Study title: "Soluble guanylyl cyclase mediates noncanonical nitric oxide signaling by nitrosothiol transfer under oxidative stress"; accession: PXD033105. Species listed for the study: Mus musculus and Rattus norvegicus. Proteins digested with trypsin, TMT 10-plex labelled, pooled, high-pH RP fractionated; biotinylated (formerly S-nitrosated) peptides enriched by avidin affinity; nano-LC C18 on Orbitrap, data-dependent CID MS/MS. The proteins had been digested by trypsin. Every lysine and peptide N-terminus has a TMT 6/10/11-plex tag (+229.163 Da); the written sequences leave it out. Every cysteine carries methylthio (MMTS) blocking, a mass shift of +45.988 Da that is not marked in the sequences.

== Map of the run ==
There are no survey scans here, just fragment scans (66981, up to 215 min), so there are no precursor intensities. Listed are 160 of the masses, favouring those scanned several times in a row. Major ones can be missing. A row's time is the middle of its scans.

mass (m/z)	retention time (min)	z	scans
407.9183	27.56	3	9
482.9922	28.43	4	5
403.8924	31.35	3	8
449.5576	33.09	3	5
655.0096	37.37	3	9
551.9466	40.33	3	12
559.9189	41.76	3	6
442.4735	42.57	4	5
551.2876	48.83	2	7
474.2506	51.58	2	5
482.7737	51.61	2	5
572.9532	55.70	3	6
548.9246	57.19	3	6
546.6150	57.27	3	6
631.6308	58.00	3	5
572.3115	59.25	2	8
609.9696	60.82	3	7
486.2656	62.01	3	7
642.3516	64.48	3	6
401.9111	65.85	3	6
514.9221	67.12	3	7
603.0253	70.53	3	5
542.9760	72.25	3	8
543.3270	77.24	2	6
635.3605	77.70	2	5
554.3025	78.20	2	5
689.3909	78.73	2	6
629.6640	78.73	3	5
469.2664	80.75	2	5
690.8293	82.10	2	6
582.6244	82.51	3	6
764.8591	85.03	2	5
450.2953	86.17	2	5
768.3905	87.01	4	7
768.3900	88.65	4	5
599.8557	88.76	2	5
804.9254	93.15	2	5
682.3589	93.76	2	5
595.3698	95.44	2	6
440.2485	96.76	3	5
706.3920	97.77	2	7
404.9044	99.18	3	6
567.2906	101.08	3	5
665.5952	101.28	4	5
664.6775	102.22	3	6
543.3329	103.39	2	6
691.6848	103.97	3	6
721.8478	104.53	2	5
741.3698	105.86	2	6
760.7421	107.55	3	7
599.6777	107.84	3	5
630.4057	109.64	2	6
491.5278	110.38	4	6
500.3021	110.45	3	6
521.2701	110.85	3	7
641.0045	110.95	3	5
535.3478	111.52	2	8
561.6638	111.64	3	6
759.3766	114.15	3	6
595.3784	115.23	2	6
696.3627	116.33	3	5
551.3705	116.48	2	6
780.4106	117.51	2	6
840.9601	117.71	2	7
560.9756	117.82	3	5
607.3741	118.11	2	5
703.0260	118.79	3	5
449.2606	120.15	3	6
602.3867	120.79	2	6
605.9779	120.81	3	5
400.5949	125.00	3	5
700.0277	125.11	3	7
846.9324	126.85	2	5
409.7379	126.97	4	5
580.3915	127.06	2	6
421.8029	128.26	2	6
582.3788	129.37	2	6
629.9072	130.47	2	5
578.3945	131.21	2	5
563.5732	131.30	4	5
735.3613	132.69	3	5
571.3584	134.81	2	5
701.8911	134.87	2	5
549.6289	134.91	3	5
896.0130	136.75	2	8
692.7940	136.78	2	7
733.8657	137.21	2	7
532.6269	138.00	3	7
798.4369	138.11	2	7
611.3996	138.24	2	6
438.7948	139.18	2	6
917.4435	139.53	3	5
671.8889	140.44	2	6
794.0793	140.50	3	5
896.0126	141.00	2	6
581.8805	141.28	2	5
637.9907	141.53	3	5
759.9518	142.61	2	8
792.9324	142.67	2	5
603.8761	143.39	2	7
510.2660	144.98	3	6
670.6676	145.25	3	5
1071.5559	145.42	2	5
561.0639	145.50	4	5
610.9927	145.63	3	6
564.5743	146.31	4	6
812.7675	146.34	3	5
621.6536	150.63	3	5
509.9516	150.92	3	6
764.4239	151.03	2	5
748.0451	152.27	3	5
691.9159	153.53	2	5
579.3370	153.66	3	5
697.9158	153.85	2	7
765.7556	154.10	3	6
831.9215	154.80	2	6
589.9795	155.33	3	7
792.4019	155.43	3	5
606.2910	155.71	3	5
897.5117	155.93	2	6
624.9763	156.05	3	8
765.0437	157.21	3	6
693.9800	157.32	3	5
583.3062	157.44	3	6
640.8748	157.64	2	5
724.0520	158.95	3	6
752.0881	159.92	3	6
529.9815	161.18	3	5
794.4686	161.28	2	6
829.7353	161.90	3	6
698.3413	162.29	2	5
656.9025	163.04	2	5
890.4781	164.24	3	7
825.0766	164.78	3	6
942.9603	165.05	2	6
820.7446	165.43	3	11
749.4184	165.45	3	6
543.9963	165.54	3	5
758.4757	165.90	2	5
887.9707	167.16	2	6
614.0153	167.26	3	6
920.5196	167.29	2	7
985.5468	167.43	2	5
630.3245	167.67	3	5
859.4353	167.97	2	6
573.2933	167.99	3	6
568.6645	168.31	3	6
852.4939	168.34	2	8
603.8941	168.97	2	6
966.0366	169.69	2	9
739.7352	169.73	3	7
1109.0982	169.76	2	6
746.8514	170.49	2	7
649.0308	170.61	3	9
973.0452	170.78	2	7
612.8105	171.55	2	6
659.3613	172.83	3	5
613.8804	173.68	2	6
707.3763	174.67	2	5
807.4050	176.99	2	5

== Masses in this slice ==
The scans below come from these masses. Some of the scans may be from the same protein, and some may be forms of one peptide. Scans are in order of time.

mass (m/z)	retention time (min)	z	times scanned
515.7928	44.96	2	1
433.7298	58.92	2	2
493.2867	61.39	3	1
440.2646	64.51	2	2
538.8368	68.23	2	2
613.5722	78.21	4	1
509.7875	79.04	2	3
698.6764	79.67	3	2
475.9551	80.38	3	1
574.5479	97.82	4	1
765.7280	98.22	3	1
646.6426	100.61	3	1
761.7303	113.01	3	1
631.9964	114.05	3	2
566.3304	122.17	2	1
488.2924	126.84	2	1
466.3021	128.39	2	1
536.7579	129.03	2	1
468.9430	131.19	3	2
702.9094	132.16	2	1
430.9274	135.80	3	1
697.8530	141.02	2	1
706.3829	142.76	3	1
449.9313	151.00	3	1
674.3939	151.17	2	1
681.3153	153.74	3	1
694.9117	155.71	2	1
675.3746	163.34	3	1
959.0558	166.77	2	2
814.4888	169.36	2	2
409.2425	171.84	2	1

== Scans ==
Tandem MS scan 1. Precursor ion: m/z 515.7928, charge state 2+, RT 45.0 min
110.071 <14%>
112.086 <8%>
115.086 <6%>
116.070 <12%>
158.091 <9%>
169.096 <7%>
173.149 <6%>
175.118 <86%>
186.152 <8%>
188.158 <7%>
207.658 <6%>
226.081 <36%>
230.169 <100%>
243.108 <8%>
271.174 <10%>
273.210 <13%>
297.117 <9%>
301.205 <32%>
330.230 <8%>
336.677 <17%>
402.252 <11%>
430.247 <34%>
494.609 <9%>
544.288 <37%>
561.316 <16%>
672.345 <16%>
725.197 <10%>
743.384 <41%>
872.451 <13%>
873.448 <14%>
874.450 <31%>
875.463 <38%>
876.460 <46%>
Candidate: AENQALR [very strong, 98%]
Protein: Zinc finger protein 512B (Zfp512b, A0A8I6AJD9, Rattus norvegicus)
Fragment assignments: 175.12 = y1; 301.21 = b1; 430.25 = b2; 544.29 = b3; 672.35 = b4; 743.38 = b5; 158.09 = y1-NH3; 271.17 = y2-NH3; 273.21 = a1; 402.25 = a2; 243.11 = int(NQ); 112.09 = imm(R-NH3); 230.17 = whole tag

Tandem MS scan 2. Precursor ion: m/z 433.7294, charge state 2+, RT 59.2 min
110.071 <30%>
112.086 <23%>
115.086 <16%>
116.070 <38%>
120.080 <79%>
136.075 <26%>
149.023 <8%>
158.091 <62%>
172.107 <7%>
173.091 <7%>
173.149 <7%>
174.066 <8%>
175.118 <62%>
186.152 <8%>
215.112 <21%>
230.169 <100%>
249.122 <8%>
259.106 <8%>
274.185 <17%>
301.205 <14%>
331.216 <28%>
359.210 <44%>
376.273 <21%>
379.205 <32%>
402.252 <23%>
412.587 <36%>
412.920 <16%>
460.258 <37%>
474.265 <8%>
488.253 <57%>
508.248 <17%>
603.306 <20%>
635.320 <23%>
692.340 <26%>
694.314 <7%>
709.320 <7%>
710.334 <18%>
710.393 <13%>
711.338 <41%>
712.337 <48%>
Candidate: not identified

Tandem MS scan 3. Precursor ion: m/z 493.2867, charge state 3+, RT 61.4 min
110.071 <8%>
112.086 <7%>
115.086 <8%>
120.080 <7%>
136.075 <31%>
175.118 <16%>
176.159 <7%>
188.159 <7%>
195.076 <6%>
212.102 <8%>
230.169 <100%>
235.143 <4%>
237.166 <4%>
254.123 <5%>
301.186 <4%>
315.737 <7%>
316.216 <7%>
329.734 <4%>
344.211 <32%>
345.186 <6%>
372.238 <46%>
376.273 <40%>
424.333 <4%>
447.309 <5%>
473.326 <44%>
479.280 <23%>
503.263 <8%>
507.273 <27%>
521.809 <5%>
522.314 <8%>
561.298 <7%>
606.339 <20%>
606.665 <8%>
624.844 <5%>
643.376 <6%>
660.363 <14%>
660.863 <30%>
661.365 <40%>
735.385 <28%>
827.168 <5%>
Candidate: NYVENRPK [very strong, 99%]
Protein: Mitogen-activated protein kinase 9 (Mapk9, P49186, Rattus norvegicus) (or a close relative)
Fragment assignments: 376.27 = y1; 473.33 = y2; 237.17 = y2^2; 372.24 = y4^2; 344.21 = b1; 507.27 = b2; 606.34 = b3; 735.39 = b4; 503.26 = b6^2; 316.22 = a1; 479.28 = a2; 112.09 = imm(R-NH3); 136.08 = imm(Y); 230.17 = whole tag

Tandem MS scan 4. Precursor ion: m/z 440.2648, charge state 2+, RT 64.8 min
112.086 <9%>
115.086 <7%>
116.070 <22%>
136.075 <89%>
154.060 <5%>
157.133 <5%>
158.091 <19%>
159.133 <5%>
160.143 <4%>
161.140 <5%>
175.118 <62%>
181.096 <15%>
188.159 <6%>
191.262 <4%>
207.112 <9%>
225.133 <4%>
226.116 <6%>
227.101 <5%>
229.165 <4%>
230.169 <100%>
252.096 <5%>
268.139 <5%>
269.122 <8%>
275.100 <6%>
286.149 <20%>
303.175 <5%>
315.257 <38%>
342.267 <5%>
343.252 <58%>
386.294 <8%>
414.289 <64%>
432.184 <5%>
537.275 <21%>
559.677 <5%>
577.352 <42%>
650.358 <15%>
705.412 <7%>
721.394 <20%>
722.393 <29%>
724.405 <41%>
Candidate: none found

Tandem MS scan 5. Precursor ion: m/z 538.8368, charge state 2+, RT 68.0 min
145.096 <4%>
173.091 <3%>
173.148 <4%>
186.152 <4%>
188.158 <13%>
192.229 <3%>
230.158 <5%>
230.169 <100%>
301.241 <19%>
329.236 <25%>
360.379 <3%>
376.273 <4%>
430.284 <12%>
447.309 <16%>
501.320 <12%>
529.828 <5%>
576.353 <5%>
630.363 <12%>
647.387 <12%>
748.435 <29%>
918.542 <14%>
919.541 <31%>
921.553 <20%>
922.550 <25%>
Candidate: unidentified

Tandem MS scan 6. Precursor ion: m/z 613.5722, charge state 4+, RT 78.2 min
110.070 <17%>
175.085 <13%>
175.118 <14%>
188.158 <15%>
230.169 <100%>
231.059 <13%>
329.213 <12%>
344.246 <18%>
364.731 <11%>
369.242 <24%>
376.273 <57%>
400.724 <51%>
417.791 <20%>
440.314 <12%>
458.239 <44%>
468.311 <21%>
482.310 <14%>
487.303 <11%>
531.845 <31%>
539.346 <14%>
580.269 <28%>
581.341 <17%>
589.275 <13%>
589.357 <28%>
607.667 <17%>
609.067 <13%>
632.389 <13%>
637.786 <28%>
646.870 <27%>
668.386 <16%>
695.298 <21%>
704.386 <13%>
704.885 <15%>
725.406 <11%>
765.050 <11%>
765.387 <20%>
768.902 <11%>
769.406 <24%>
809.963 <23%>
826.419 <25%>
Candidate: RVAEDDEDDDVETKK [very strong, 99%]
Protein: Prothymosin alpha (Ptma, P06302, Rattus norvegicus)
Fragment assignments: 376.27 = y1; 417.79 = y3^2; 482.31 = y4^2; 531.85 = y5^2; 589.36 = y6^2; 646.87 = y7^2; 704.39 = y8^2; 768.90 = y9^2; 826.42 = y10^2; 400.72 = b5^2; 458.24 = b6^2; 580.27 = b8^2; 637.79 = b9^2; 695.30 = b10^2; 468.31 = b2-NH3; 539.35 = b3-NH3; 668.39 = b4-NH3; 609.07 = precursor-H2O^4; 231.06 = int(DD); 230.17 = whole tag; 704.89 = y8^2 iso1

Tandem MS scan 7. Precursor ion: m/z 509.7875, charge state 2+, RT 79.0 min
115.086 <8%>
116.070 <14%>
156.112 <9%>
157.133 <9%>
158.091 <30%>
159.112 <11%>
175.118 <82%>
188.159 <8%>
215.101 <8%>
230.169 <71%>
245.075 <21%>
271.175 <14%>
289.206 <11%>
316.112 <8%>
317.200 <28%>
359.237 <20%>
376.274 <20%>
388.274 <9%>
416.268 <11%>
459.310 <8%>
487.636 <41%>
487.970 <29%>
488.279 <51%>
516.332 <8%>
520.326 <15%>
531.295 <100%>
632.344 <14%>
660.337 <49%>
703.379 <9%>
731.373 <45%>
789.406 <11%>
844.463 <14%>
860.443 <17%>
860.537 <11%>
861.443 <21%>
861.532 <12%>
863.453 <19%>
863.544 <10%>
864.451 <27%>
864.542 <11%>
Candidate: SVDEALR [very strong, 99%]
Protein: Mitogen-activated protein kinase 9 (Mapk9, P49186, Rattus norvegicus) (or a close relative)
Fragment assignments: 175.12 = y1; 359.24 = y3; 488.28 = y4; 317.20 = b1; 416.27 = b2; 531.30 = b3; 660.34 = b4; 731.37 = b5; 844.46 = b6; 158.09 = y1-NH3; 271.18 = y2-NH3; 289.21 = a1; 388.27 = a2; 632.34 = a4; 703.38 = a5; 215.10 = int(VD); 245.08 = int(DE); 316.11 = int(DEA); 230.17 = whole tag

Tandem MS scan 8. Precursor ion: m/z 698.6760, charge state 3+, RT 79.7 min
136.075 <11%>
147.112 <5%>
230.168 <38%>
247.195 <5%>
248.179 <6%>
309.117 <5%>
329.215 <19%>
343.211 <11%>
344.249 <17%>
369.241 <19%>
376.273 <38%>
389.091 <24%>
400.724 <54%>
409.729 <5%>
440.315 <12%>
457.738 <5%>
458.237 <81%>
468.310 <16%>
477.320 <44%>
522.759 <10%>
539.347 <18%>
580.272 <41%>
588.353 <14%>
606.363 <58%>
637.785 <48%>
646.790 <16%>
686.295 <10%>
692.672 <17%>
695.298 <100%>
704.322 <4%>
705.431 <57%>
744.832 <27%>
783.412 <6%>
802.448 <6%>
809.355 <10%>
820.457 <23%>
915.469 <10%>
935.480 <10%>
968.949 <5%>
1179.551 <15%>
Relative to scan 6, this peptide measures about 357.25 Da lighter. The peaks in common include scan 6's b5^2, b6^2, b8^2, b9^2, b10^2 and y1.
Candidate: RVAEDDEDDDVETK [very strong, 99%]
Protein: Prothymosin alpha (Ptma, P06302, Rattus norvegicus)
Fragment assignments: 376.27 = y1; 477.32 = y2; 606.36 = y3; 705.43 = y4; 820.46 = y5; 935.48 = y6; 1179.55 = y8; 343.21 = b4^2; 400.72 = b5^2; 915.47 = b6; 458.24 = b6^2; 522.76 = b7^2; 580.27 = b8^2; 637.79 = b9^2; 695.30 = b10^2; 744.83 = b11^2; 809.36 = b12^2; 588.35 = y3-H2O; 802.45 = y5-H2O; 468.31 = b2-NH3; 539.35 = b3-NH3; 783.41 = b5-NH3; 686.30 = b10-H2O^2; 692.67 = precursor-H2O^3; 230.17 = whole tag

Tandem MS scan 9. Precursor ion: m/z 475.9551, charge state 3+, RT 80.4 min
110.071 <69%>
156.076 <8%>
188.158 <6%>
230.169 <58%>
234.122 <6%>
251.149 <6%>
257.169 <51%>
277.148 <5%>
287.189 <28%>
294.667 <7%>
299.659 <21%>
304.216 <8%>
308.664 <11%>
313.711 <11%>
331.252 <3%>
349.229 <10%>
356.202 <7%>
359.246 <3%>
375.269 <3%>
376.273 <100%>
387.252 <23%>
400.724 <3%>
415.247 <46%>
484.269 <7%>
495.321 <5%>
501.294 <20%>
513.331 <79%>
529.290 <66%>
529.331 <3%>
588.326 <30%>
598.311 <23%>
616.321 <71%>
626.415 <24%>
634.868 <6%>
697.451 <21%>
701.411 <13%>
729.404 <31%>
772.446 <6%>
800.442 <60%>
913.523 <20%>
Candidate: GQNSLALHK [very strong, 99%]
Protein: Ras-related protein Ral-A (Rala, P63322, Rattus norvegicus)
Fragment assignments: 376.27 = y1; 513.33 = y2; 257.17 = y2^2; 626.42 = y3; 313.71 = y3^2; 697.45 = y4; 349.23 = y4^2; 287.19 = b1; 415.25 = b2; 529.29 = b3; 616.32 = b4; 729.40 = b5; 800.44 = b6; 913.52 = b7; 359.25 = y1-NH3; 495.32 = y2-H2O; 598.31 = b4-H2O; 387.25 = a2; 501.29 = a3; 588.33 = a4; 701.41 = a5; 772.45 = a6; 251.15 = int(LH); 110.07 = imm(H); 230.17 = whole tag

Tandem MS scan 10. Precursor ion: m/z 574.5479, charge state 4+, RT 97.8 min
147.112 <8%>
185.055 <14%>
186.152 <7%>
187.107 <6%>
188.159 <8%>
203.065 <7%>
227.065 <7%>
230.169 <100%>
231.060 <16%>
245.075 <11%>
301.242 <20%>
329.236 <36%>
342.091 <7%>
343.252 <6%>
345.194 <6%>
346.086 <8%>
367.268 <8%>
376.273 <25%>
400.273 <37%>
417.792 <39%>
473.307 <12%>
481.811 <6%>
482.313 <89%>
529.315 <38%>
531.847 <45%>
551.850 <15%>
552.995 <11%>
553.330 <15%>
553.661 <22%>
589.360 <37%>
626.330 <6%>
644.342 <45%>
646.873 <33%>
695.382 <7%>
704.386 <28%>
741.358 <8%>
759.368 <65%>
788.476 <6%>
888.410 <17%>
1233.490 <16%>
Against scan 6, this peptide measures about 156.10 Da lighter. Recurring here: scan 6's y1, y3^2, y4^2, y5^2, y6^2, y7^2 and y8^2.
Candidate: VAEDDEDDDVETKK [very strong, 99%]
Protein: Prothymosin alpha (Ptma, P06302, Rattus norvegicus)
Fragment assignments: 376.27 = y1; 367.27 = y2^2; 417.79 = y3^2; 482.31 = y4^2; 531.85 = y5^2; 589.36 = y6^2; 646.87 = y7^2; 704.39 = y8^2; 329.24 = b1; 400.27 = b2; 529.32 = b3; 644.34 = b4; 759.37 = b5; 888.41 = b6; 1233.49 = b9; 473.31 = y4-H2O^2; 695.38 = y8-H2O^2; 626.33 = b4-H2O; 741.36 = b5-H2O; 301.24 = a1; 203.07 = int(DD-CO); 227.07 = int(ED-H2O); 231.06 = int(DD); 245.08 = int(ED); 346.09 = int(DDD); 230.17 = whole tag

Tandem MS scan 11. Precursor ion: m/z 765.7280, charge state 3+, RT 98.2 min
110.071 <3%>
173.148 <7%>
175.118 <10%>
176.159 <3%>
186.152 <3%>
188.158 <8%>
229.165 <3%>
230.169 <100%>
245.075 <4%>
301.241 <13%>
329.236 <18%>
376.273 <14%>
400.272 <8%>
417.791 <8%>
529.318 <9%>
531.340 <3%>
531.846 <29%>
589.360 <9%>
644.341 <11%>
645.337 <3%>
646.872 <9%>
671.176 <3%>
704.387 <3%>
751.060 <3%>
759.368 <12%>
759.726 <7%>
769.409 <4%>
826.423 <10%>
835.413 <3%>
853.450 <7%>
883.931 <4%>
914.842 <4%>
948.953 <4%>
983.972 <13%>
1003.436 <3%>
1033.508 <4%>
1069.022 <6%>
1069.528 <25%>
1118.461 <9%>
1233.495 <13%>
Same neutral mass as scan 10, at another charge and at about the same time. Recurring here: scan 10's b5, b9, y1, y3^2, y5^2, y6^2, y7^2 and y8^2.
Candidate: VAEDDEDDDVETKK [very strong, 99%]
Protein: Prothymosin alpha (Ptma, P06302, Rattus norvegicus)
Fragment assignments: 376.27 = y1; 417.79 = y3^2; 531.85 = y5^2; 589.36 = y6^2; 646.87 = y7^2; 704.39 = y8^2; 826.42 = y10^2; 883.93 = y11^2; 983.97 = y13^2; 329.24 = b1; 400.27 = b2; 529.32 = b3; 644.34 = b4; 759.37 = b5; 1003.44 = b7; 1118.46 = b8; 1233.50 = b9; 301.24 = a1; 759.73 = precursor-H2O^3; 245.08 = int(ED); 230.17 = whole tag

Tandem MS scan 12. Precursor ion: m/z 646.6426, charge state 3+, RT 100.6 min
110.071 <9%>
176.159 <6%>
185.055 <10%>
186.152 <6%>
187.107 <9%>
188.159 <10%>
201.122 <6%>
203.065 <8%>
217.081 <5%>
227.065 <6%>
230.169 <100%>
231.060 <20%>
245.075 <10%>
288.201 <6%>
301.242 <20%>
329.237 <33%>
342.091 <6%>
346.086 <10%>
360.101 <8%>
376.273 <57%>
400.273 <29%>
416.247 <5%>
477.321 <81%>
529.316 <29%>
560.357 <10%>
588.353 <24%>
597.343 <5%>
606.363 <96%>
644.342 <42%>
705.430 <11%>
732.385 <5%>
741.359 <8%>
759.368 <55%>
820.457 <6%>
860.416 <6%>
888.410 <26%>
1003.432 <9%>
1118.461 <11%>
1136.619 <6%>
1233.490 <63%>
Compared with scan 8, this peptide measures about 156.10 Da lighter. Recurring here: scan 8's y1, y2, y3, y4 and y5. Shifted by that mass: that scan's b6 to 759.37 (b5 here).
Candidate: VAEDDEDDDVETK [very strong, 99%]
Protein: Prothymosin alpha (Ptma, P06302, Rattus norvegicus)
Fragment assignments: 376.27 = y1; 477.32 = y2; 606.36 = y3; 705.43 = y4; 820.46 = y5; 329.24 = b1; 400.27 = b2; 529.32 = b3; 644.34 = b4; 759.37 = b5; 888.41 = b6; 1003.43 = b7; 1118.46 = b8; 1233.49 = b9; 588.35 = y3-H2O; 741.36 = b5-H2O; 301.24 = a1; 860.42 = a6; 203.07 = int(DD-CO); 217.08 = int(ED-CO); 227.07 = int(ED-H2O); 231.06 = int(DD); 245.08 = int(ED); 342.09 = int(EDD-H2O); 346.09 = int(DDD); 360.10 = int(EDD); 230.17 = whole tag

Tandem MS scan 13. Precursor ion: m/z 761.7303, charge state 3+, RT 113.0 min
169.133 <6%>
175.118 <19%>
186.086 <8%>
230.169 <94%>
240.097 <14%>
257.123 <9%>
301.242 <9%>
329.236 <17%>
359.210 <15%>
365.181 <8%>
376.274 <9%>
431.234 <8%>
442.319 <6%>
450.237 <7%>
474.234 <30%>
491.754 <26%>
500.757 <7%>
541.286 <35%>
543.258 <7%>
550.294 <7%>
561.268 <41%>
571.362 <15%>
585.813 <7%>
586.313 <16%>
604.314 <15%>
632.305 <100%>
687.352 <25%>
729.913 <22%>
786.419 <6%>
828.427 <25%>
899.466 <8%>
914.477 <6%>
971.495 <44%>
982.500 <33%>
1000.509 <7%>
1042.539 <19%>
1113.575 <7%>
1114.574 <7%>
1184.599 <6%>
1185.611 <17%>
Candidate: EDSAPVATVAAAGQVQQQQR [very strong, 99%]
Protein: Protein phosphatase 1 regulatory subunit 14C (Ppp1r14c, Q8R4R9, Rattus norvegicus)
Fragment assignments: 175.12 = y1; 431.23 = y3; 687.35 = y5; 786.42 = y6; 914.48 = y7; 971.50 = y8; 1042.54 = y9; 1113.58 = y10; 1184.60 = y11; 359.21 = b1; 474.23 = b2; 561.27 = b3; 632.31 = b4; 828.43 = b6; 899.47 = b7; 1000.51 = b8; 543.26 = b3-H2O; 982.50 = b8-H2O; 604.31 = a4; 186.09 = int(GQ); 257.12 = int(QQ); 230.17 = whole tag; 1114.57 = y10 iso1

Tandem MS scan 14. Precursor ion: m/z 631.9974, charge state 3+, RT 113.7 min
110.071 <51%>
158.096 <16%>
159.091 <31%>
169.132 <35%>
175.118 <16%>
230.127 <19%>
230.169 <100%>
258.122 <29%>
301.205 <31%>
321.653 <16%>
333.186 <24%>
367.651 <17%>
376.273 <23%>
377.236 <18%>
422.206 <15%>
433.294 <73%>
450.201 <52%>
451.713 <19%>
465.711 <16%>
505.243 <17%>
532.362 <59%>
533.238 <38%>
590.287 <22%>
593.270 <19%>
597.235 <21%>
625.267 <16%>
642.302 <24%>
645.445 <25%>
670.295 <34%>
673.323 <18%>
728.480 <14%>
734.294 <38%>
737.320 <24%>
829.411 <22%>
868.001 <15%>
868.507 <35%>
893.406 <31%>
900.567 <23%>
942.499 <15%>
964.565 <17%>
Candidate: ACM[Oxidation]HPVTAM[Oxidation]LVGK [very strong, 99%]
Protein: Leukotriene A-4 hydrolase (Lta4h, P30349, Rattus norvegicus)
Fragment assignments: 376.27 = y1; 433.29 = y2; 532.36 = y3; 645.45 = y4; 964.57 = y7; 301.21 = b1; 450.20 = b2; 597.24 = b3; 734.29 = b4; 367.65 = b4^2; 465.71 = b6^2; 625.27 = b9^2; 728.48 = y5-CH4SO; 900.57 = y7-CH4SO; 533.24 = b3-CH4SO; 670.30 = b4-CH4SO; 422.21 = a2; 110.07 = imm(H); 230.17 = whole tag

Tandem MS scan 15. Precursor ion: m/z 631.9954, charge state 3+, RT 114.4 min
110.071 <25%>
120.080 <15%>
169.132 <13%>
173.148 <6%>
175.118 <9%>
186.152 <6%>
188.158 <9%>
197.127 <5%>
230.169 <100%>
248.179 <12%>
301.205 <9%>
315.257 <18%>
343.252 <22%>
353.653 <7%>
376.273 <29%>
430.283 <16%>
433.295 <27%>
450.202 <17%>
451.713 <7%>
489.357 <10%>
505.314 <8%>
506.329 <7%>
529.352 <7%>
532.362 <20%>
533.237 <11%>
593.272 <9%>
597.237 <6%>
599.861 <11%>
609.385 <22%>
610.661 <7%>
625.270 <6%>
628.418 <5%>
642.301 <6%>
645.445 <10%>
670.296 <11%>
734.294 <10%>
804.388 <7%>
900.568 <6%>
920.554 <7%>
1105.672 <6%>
The same precursor as scan 14. Shared peaks include scan 14's b2, b3, b4, b9^2, y1, y2, y3 and y4.
Candidate: ACM[Oxidation]HPVTAM[Oxidation]LVGK [very strong, 99%]
Protein: Leukotriene A-4 hydrolase (Lta4h, P30349, Rattus norvegicus)
Fragment assignments: 376.27 = y1; 433.30 = y2; 532.36 = y3; 645.45 = y4; 301.21 = b1; 450.20 = b2; 597.24 = b3; 734.29 = b4; 625.27 = b9^2; 628.42 = y4-NH3; 900.57 = y7-CH4SO; 533.24 = b3-CH4SO; 670.30 = b4-CH4SO; 610.66 = precursor-CH4SO^3; 110.07 = imm(H); 230.17 = whole tag

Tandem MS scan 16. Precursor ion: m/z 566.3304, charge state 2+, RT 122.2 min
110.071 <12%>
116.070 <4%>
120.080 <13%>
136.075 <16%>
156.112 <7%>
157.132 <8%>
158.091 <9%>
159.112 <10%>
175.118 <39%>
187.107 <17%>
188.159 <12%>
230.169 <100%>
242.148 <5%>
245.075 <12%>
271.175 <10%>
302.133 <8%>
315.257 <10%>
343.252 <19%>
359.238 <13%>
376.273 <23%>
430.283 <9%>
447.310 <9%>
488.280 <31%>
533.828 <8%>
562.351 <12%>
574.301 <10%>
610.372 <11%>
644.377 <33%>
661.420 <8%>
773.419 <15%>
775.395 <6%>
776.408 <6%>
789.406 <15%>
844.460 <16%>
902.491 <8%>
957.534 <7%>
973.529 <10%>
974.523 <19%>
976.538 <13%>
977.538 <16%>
Compared with scan 7, the neutral mass is about 113.09 Da heavier. The peaks in common include that scan's y1, y3 and y4. Shifted by that mass: that scan's b1 to 430.28 (b2 here), b3 to 644.38 (b4 here), b4 to 773.42 (b5 here), b5 to 844.46 (b6 here), b6 to 957.53 (b7 here).
Candidate: ISVDEALR [very strong, 99%]
Protein: Mitogen-activated protein kinase 9 (Mapk9, P49186, Rattus norvegicus)
Fragment assignments: 175.12 = y1; 359.24 = y3; 488.28 = y4; 789.41 = y7; 343.25 = b1; 430.28 = b2; 644.38 = b4; 773.42 = b5; 844.46 = b6; 957.53 = b7; 158.09 = y1-NH3; 271.18 = y2-NH3; 315.26 = a1; 302.13 = int(SVD); 230.17 = whole tag

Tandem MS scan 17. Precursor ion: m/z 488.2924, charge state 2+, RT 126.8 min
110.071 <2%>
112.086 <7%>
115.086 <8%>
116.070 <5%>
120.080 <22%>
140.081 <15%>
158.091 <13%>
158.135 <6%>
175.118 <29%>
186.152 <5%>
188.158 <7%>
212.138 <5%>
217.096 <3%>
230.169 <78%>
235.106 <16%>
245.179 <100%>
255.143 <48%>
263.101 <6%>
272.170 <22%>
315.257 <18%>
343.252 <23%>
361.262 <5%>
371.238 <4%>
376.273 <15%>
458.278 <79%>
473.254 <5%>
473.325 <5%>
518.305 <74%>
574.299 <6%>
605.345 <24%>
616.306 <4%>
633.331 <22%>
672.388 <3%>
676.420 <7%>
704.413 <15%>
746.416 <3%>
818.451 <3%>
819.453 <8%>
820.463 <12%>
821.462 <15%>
Candidate: no peptide assigned

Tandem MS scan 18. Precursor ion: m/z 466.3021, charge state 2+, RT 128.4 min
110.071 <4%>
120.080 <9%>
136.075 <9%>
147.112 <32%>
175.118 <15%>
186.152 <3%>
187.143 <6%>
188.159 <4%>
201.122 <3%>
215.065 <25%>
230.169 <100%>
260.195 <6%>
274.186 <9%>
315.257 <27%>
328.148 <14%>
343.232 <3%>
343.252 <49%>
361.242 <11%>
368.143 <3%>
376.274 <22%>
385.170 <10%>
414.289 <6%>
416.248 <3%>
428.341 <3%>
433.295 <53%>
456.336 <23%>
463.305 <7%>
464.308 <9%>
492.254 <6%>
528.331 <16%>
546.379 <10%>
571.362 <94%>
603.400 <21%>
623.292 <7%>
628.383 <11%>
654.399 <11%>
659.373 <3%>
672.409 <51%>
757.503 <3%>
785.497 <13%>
Candidate: no confident match

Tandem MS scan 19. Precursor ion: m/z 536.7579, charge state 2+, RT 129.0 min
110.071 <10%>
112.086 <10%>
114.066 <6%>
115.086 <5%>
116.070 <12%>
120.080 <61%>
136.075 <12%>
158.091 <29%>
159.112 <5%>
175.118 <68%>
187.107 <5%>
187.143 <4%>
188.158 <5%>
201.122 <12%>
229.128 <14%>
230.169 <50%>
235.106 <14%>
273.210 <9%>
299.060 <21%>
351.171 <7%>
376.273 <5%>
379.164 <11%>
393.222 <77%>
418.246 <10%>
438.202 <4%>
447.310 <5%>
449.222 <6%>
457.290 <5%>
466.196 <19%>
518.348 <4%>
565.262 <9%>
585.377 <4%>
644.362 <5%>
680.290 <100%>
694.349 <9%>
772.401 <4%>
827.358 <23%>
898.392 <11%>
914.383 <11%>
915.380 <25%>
Candidate: CSVDFAR [very strong, 99%]
Protein: Leukotriene A-4 hydrolase (Lta4h, P30349, Rattus norvegicus)
Fragment assignments: 175.12 = y1; 393.22 = y3; 694.35 = y6; 379.16 = b1; 466.20 = b2; 565.26 = b3; 680.29 = b4; 827.36 = b5; 898.39 = b6; 158.09 = y1-NH3; 229.13 = y2-NH3; 351.17 = a1; 438.20 = a2; 159.11 = int(SV-CO); 187.11 = int(SV); 112.09 = imm(R-NH3); 120.08 = imm(F); 230.17 = whole tag

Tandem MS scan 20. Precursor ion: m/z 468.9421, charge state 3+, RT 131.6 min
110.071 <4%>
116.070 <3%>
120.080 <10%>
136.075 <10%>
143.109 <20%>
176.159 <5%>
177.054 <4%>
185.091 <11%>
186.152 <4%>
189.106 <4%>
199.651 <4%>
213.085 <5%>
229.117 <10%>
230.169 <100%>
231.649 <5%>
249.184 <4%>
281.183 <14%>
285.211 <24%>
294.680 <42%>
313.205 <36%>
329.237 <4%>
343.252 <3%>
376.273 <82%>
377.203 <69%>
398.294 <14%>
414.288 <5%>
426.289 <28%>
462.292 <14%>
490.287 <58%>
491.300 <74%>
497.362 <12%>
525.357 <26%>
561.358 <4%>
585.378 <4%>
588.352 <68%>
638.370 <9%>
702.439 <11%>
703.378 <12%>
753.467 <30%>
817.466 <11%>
Candidate: M[Oxidation]LVIDPDK [very strong, 99%]
Protein: Mitogen-activated protein kinase 9 (Mapk9, P49186, Rattus norvegicus)
Fragment assignments: 376.27 = y1; 491.30 = y2; 588.35 = y3; 294.68 = y3^2; 703.38 = y4; 377.20 = b1; 490.29 = b2; 702.44 = b4; 817.47 = b5; 426.29 = b2-CH4SO; 525.36 = b3-CH4SO; 753.47 = b5-CH4SO; 462.29 = a2; 561.36 = a3; 185.09 = int(DP-CO); 213.09 = int(DP); 229.12 = int(ID); 230.17 = whole tag

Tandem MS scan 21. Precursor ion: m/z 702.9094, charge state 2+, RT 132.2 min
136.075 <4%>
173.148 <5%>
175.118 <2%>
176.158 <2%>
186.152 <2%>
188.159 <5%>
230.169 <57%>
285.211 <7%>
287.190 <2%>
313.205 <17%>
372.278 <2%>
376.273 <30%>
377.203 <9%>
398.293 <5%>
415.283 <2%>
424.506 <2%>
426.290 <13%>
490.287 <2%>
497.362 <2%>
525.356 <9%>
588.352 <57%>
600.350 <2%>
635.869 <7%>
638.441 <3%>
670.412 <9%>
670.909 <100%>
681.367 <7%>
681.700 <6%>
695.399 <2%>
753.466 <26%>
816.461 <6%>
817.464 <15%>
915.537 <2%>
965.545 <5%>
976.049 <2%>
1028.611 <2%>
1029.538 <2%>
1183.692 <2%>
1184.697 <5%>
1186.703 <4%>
The same neutral mass as scan 20, at another charge. Recurring here: that scan's b1, b2, b5, y1 and y3.
Candidate: M[Oxidation]LVIDPDK [very strong, 99%]
Protein: Mitogen-activated protein kinase 9 (Mapk9, P49186, Rattus norvegicus)
Fragment assignments: 376.27 = y1; 588.35 = y3; 816.46 = y5; 915.54 = y6; 1028.61 = y7; 377.20 = b1; 490.29 = b2; 817.46 = b5; 1029.54 = b7; 426.29 = b2-CH4SO; 525.36 = b3-CH4SO; 638.44 = b4-CH4SO; 753.47 = b5-CH4SO; 965.55 = b7-CH4SO; 670.91 = precursor-CH4SO^2; 230.17 = whole tag

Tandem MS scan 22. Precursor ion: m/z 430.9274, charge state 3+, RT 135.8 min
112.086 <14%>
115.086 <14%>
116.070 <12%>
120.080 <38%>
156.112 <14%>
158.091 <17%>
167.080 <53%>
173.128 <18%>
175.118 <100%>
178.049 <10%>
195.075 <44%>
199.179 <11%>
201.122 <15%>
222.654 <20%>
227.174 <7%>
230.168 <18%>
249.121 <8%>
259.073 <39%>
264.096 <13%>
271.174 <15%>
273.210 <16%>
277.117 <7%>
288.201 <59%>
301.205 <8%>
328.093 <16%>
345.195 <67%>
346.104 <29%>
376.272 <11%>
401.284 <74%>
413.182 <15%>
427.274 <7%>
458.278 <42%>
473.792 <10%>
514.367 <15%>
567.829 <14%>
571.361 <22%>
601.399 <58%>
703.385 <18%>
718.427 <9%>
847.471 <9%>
Candidate: DIIFELRR [very strong, 98%]
Protein: Engulfment and cell motility protein 1 (Elmo1, Q8BPU7, Mus musculus) (or a close relative)
Fragment assignments: 175.12 = y1; 222.65 = y3^2; 473.79 = y7^2; 345.20 = b1; 458.28 = b2; 571.36 = b3; 718.43 = b4; 847.47 = b5; 158.09 = y1-NH3; 427.27 = y3-NH3; 703.39 = y5-NH3; 112.09 = imm(R-NH3); 120.08 = imm(F); 230.17 = whole tag

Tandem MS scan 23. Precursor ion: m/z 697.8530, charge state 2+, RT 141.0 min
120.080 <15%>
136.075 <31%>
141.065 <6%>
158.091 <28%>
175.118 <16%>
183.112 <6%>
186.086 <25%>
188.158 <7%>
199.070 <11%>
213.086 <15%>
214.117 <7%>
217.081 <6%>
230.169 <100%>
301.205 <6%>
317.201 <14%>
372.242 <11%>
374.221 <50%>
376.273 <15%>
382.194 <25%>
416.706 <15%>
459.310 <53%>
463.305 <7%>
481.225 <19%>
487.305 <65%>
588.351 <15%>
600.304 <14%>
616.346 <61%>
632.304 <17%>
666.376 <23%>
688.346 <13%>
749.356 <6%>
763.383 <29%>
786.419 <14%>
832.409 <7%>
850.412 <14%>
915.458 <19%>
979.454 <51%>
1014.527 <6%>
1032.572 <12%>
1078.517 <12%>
Candidate: SGIEM[Oxidation]SEVNAL [very strong, 99%]
Protein: Peroxisome biogenesis factor 2 (Pex2, P24392, Rattus norvegicus)
Fragment assignments: 317.20 = b1; 374.22 = b2; 487.31 = b3; 616.35 = b4; 763.38 = b5; 850.41 = b6; 979.45 = b7; 1078.52 = b8; 786.42 = b6-CH4SO; 832.41 = b6-H2O; 915.46 = b7-CH4SO; 1014.53 = b8-CH4SO; 459.31 = a3; 588.35 = a4; 158.09 = int(NA-CO); 186.09 = int(NA); 199.07 = int(SE-H2O); 214.12 = int(VN); 217.08 = int(SE); 230.17 = whole tag

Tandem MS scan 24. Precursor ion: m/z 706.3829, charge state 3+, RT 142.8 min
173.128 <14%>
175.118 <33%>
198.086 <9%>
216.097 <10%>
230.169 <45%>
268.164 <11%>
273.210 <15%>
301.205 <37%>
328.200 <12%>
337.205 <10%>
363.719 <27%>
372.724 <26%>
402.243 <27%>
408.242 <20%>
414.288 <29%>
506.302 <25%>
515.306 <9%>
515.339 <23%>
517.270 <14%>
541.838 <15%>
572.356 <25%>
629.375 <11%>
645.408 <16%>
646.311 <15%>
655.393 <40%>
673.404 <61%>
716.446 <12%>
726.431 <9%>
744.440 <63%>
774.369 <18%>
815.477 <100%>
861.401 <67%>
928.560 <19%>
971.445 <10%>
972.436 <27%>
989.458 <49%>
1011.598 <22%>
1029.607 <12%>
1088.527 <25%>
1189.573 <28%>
Candidate: ALTGTAALTVQSQEDNLR [very strong, 99%]
Protein: Leukotriene A-4 hydrolase (Lta4h, P30349, Rattus norvegicus)
Fragment assignments: 175.12 = y1; 402.24 = y3; 517.27 = y4; 646.31 = y5; 774.37 = y6; 861.40 = y7; 989.46 = y8; 1088.53 = y9; 1189.57 = y10; 301.21 = b1; 414.29 = b2; 515.34 = b3; 572.36 = b4; 673.40 = b5; 744.44 = b6; 815.48 = b7; 928.56 = b8; 1029.61 = b9; 971.45 = y8-H2O; 972.44 = y8-NH3; 655.39 = b5-H2O; 726.43 = b6-H2O; 1011.60 = b9-H2O; 273.21 = a1; 645.41 = a5; 716.45 = a6; 198.09 = int(QS-H2O); 216.10 = int(QS); 230.17 = whole tag

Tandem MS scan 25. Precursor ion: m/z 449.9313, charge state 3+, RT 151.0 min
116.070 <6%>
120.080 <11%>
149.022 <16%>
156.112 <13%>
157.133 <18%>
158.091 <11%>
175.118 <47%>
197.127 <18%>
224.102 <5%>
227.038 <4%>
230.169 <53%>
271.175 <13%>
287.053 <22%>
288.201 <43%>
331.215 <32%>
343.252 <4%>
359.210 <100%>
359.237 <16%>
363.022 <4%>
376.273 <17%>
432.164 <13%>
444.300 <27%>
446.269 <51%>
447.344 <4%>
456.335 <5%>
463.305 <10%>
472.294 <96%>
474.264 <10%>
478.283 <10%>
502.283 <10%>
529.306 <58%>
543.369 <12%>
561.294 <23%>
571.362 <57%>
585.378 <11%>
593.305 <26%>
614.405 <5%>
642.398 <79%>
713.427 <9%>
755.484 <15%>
Candidate: ELVALM[Oxidation]SAIR [very strong, 99%]
Protein: Leukotriene A-4 hydrolase (Lta4h, P30349, Rattus norvegicus)
Fragment assignments: 175.12 = y1; 288.20 = y2; 359.24 = y3; 446.27 = y4; 593.31 = y5; 359.21 = b1; 472.29 = b2; 571.36 = b3; 642.40 = b4; 755.48 = b5; 158.09 = y1-NH3; 271.18 = y2-NH3; 529.31 = y5-CH4SO; 713.43 = y7-CH4SO; 331.22 = a1; 444.30 = a2; 543.37 = a3; 614.41 = a4; 230.17 = whole tag

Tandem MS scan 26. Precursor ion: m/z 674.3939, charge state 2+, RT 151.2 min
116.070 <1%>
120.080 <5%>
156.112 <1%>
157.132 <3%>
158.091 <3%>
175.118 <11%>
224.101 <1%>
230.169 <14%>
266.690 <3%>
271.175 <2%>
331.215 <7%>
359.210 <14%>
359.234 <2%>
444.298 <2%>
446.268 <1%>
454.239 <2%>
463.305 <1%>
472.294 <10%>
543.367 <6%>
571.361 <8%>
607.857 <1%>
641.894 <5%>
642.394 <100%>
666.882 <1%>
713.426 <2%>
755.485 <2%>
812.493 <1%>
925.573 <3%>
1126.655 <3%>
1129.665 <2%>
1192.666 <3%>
Same neutral mass as scan 25, at another charge and at about the same time. The peaks in common include that scan's b1, b2, b3, b4, b5, y1, y3 and y4.
Candidate: ELVALM[Oxidation]SAIR [very strong, 99%]
Protein: Leukotriene A-4 hydrolase (Lta4h, P30349, Rattus norvegicus)
Fragment assignments: 175.12 = y1; 359.23 = y3; 446.27 = y4; 359.21 = b1; 472.29 = b2; 571.36 = b3; 642.39 = b4; 755.49 = b5; 158.09 = y1-NH3; 271.18 = y2-NH3; 713.43 = y7-CH4SO; 812.49 = y8-CH4SO; 925.57 = y9-CH4SO; 331.22 = a1; 444.30 = a2; 543.37 = a3; 230.17 = whole tag

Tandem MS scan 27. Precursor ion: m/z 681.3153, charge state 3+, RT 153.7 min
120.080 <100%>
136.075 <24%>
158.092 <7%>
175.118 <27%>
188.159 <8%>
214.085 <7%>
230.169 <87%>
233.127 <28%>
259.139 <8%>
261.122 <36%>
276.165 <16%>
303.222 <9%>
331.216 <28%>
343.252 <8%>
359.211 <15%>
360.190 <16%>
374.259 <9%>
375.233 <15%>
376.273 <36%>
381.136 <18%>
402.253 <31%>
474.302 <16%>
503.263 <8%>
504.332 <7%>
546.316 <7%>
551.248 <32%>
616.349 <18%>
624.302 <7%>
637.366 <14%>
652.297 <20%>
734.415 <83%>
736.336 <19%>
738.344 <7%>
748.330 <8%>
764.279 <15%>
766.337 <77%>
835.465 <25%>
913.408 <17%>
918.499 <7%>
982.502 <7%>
Candidate: TACTNFM[Oxidation]M[Oxidation]TPYVVTR [very strong, 99%]
Protein: Mitogen-activated protein kinase 9 (Mapk9, P49186, Rattus norvegicus)
Fragment assignments: 175.12 = y1; 276.17 = y2; 375.23 = y3; 474.30 = y4; 637.37 = y5; 734.42 = y6; 835.47 = y7; 982.50 = y8; 331.22 = b1; 402.25 = b2; 551.25 = b3; 652.30 = b4; 766.34 = b5; 913.41 = b6; 158.09 = y1-NH3; 259.14 = y2-NH3; 918.50 = y8-CH4SO; 748.33 = b5-H2O; 303.22 = a1; 374.26 = a2; 624.30 = a4; 738.34 = a5; 233.13 = int(PY-CO); 261.12 = int(PY); 360.19 = int(PYV); 120.08 = imm(F); 136.08 = imm(Y); 230.17 = whole tag

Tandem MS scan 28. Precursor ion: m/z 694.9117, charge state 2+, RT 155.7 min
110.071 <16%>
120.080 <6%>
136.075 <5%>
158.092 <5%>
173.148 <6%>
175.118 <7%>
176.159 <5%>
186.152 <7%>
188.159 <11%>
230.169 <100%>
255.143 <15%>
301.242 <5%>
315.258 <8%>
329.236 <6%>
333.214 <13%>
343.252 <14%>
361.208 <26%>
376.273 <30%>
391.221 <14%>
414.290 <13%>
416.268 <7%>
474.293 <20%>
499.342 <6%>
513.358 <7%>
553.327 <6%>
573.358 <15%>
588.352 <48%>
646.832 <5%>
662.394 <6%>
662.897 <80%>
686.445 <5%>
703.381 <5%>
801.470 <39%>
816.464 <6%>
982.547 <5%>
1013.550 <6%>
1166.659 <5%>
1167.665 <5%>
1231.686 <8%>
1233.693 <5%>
Against scan 21, the neutral mass is about 16.00 Da lighter. Shared peaks include scan 21's y1, y3 and y5. Moved by the same mass: scan 21's b1 to 361.21, b2 to 474.29, b5 to 801.47, b7 to 1013.55.
Candidate: MLVIDPDK [very strong, 99%]
Protein: Mitogen-activated protein kinase 9 (Mapk9, P49186, Rattus norvegicus)
Fragment assignments: 376.27 = y1; 588.35 = y3; 703.38 = y4; 816.46 = y5; 361.21 = b1; 474.29 = b2; 573.36 = b3; 686.45 = b4; 801.47 = b5; 1013.55 = b7; 333.21 = a1; 230.17 = whole tag

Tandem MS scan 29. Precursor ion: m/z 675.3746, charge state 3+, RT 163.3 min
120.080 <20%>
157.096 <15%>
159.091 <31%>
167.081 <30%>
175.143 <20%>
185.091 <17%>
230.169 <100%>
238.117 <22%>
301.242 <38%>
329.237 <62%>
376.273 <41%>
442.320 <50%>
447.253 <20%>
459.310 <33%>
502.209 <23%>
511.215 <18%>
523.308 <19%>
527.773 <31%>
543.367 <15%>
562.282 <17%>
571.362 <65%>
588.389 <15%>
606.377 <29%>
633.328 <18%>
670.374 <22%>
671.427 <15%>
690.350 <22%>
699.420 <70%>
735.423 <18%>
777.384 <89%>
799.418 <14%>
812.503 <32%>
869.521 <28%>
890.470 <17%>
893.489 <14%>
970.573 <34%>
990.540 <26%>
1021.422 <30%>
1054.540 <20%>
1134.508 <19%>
Candidate: VIEQLGTPSAEFM[Oxidation]K [very strong, 99%]
Protein: Mitogen-activated protein kinase 9 (Mapk9, P49186, Rattus norvegicus)
Fragment assignments: 376.27 = y1; 523.31 = y2; 670.37 = y3; 799.42 = y4; 1054.54 = y7; 527.77 = y7^2; 329.24 = b1; 442.32 = b2; 571.36 = b3; 699.42 = b4; 812.50 = b5; 869.52 = b6; 970.57 = b7; 459.31 = y2-CH4SO; 606.38 = y3-CH4SO; 735.42 = y4-CH4SO; 893.49 = y6-CH4SO; 990.54 = y7-CH4SO; 301.24 = a1; 543.37 = a3; 671.43 = a4; 157.10 = int(PS-CO); 167.08 = int(PS-H2O); 185.09 = int(PS); 120.08 = imm(F); 230.17 = whole tag

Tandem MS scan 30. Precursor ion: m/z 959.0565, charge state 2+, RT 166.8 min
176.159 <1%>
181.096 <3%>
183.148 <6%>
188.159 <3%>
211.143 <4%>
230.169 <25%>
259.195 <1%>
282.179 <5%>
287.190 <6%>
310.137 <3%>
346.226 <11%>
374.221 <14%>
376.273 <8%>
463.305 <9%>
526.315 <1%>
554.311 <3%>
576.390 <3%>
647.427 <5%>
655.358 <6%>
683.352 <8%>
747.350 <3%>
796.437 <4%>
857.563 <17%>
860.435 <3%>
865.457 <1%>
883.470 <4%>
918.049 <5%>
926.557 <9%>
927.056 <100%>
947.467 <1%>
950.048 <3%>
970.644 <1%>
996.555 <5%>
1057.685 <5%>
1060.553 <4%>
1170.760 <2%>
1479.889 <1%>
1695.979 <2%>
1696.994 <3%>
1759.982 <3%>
Candidate: GSPM[Oxidation]EISLPIALSK [very strong, 99%]
Protein: Leukotriene A-4 hydrolase (Lta4h, P30349, Rattus norvegicus)
Fragment assignments: 376.27 = y1; 463.31 = y2; 576.39 = y3; 647.43 = y4; 857.56 = y6; 970.64 = y7; 1057.69 = y8; 1170.76 = y9; 287.19 = b1; 374.22 = b2; 747.35 = b5; 860.44 = b6; 947.47 = b7; 1060.55 = b8; 1479.89 = y12-CH4SO; 554.31 = b4-CH4SO; 683.35 = b5-CH4SO; 796.44 = b6-CH4SO; 883.47 = b7-CH4SO; 996.56 = b8-CH4SO; 259.20 = a1; 346.23 = a2; 927.06 = precursor-CH4SO^2; 950.05 = precursor-H2O^2; 282.18 = int(PIA); 230.17 = whole tag

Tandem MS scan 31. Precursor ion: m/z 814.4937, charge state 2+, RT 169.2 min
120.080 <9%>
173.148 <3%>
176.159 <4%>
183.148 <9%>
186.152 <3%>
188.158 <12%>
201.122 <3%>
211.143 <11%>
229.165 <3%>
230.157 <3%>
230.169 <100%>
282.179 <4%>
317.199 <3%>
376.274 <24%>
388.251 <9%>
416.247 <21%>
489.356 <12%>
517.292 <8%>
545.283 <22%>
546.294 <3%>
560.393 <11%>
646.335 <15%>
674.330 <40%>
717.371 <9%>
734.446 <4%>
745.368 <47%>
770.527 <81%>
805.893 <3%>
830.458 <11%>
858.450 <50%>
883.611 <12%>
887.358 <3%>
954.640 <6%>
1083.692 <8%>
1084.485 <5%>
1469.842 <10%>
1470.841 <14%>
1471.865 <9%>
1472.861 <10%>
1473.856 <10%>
Candidate: WEEAIPLALK [very strong, 99%]
Protein: Leukotriene A-4 hydrolase (Lta4h, P30349, Rattus norvegicus)
Fragment assignments: 376.27 = y1; 489.36 = y2; 560.39 = y3; 770.53 = y5; 883.61 = y6; 954.64 = y7; 1083.69 = y8; 416.25 = b1; 674.33 = b3; 745.37 = b4; 858.45 = b5; 388.25 = a1; 517.29 = a2; 646.34 = a3; 717.37 = a4; 830.46 = a5; 183.15 = int(IP-CO); 211.14 = int(IP); 282.18 = int(AIP); 230.17 = whole tag

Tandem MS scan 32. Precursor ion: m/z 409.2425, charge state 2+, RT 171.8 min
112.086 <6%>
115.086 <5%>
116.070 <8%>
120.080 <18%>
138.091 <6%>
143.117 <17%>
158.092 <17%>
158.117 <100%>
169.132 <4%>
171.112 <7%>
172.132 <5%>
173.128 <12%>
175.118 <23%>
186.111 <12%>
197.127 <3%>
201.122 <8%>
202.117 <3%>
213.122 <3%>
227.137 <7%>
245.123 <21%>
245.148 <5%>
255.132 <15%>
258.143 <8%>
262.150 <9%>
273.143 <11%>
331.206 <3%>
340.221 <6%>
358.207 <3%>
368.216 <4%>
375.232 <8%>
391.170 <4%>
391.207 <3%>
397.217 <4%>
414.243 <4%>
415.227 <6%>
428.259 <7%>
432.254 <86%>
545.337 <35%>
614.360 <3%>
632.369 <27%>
Candidate: no peptide assigned

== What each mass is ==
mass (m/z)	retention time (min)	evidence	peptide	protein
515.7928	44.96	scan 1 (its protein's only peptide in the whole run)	AENQALR	Zfp512b (rests on one peptide)
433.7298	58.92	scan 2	not assigned	-
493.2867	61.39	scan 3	NYVENRPK	Mapk9 (or a close relative)
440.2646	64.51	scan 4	not assigned	-
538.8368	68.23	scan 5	not assigned	-
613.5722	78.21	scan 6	RVAEDDEDDDVETKK	Ptma
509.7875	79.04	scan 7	SVDEALR	Mapk9 (or a close relative)
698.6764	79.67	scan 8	RVAEDDEDDDVETK	Ptma
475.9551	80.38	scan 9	GQNSLALHK	Rala
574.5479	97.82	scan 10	VAEDDEDDDVETKK	Ptma
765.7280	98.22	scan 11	VAEDDEDDDVETKK	Ptma
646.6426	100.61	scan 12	VAEDDEDDDVETK	Ptma
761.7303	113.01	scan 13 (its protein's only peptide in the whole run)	EDSAPVATVAAAGQVQQQQR	Ppp1r14c (rests on one peptide)
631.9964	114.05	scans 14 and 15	ACM[Oxidation]HPVTAM[Oxidation]LVGK	Lta4h
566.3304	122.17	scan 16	ISVDEALR	Mapk9
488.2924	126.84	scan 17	not assigned	-
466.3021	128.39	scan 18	not assigned	-
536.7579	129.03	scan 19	CSVDFAR	Lta4h
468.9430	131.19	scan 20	M[Oxidation]LVIDPDK	Mapk9
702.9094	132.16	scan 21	M[Oxidation]LVIDPDK	Mapk9
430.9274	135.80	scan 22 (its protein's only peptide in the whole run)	DIIFELRR	Elmo1 (or a close relative) (rests on one peptide)
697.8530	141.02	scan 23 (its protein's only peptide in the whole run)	SGIEM[Oxidation]SEVNAL	Pex2 (rests on one peptide)
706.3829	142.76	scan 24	ALTGTAALTVQSQEDNLR	Lta4h
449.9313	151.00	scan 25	ELVALM[Oxidation]SAIR	Lta4h
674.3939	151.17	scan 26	ELVALM[Oxidation]SAIR	Lta4h
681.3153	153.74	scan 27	TACTNFM[Oxidation]M[Oxidation]TPYVVTR	Mapk9
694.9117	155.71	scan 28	MLVIDPDK	Mapk9
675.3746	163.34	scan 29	VIEQLGTPSAEFM[Oxidation]K	Mapk9
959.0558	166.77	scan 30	GSPM[Oxidation]EISLPIALSK	Lta4h
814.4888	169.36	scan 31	WEEAIPLALK	Lta4h
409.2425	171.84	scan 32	not assigned	-

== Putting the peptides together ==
- Scans 3, 7, 16, 20, 21, 27, 28 and 29: 6 peptides of Mitogen-activated protein kinase 9 (Mapk9, P49186, Rattus norvegicus). These scans cover residues 175-189, 237-250, 258-265, 301-308 and 310-317 of its 423 residues. 2 of the peptides could also come from a close relative.
- Scans 6, 8, 10, 11 and 12: 4 peptides of Prothymosin alpha (Ptma, P06302, Rattus norvegicus). These scans cover residues 90-104 of its 112 residues.
- Scans 14, 15, 19, 24, 25, 26, 30 and 31: 6 peptides of Leukotriene A-4 hydrolase (Lta4h, P30349, Rattus norvegicus). These scans cover residues 26-32, 34-51, 84-97, 166-175, 548-557 and 594-606 of its 611 residues.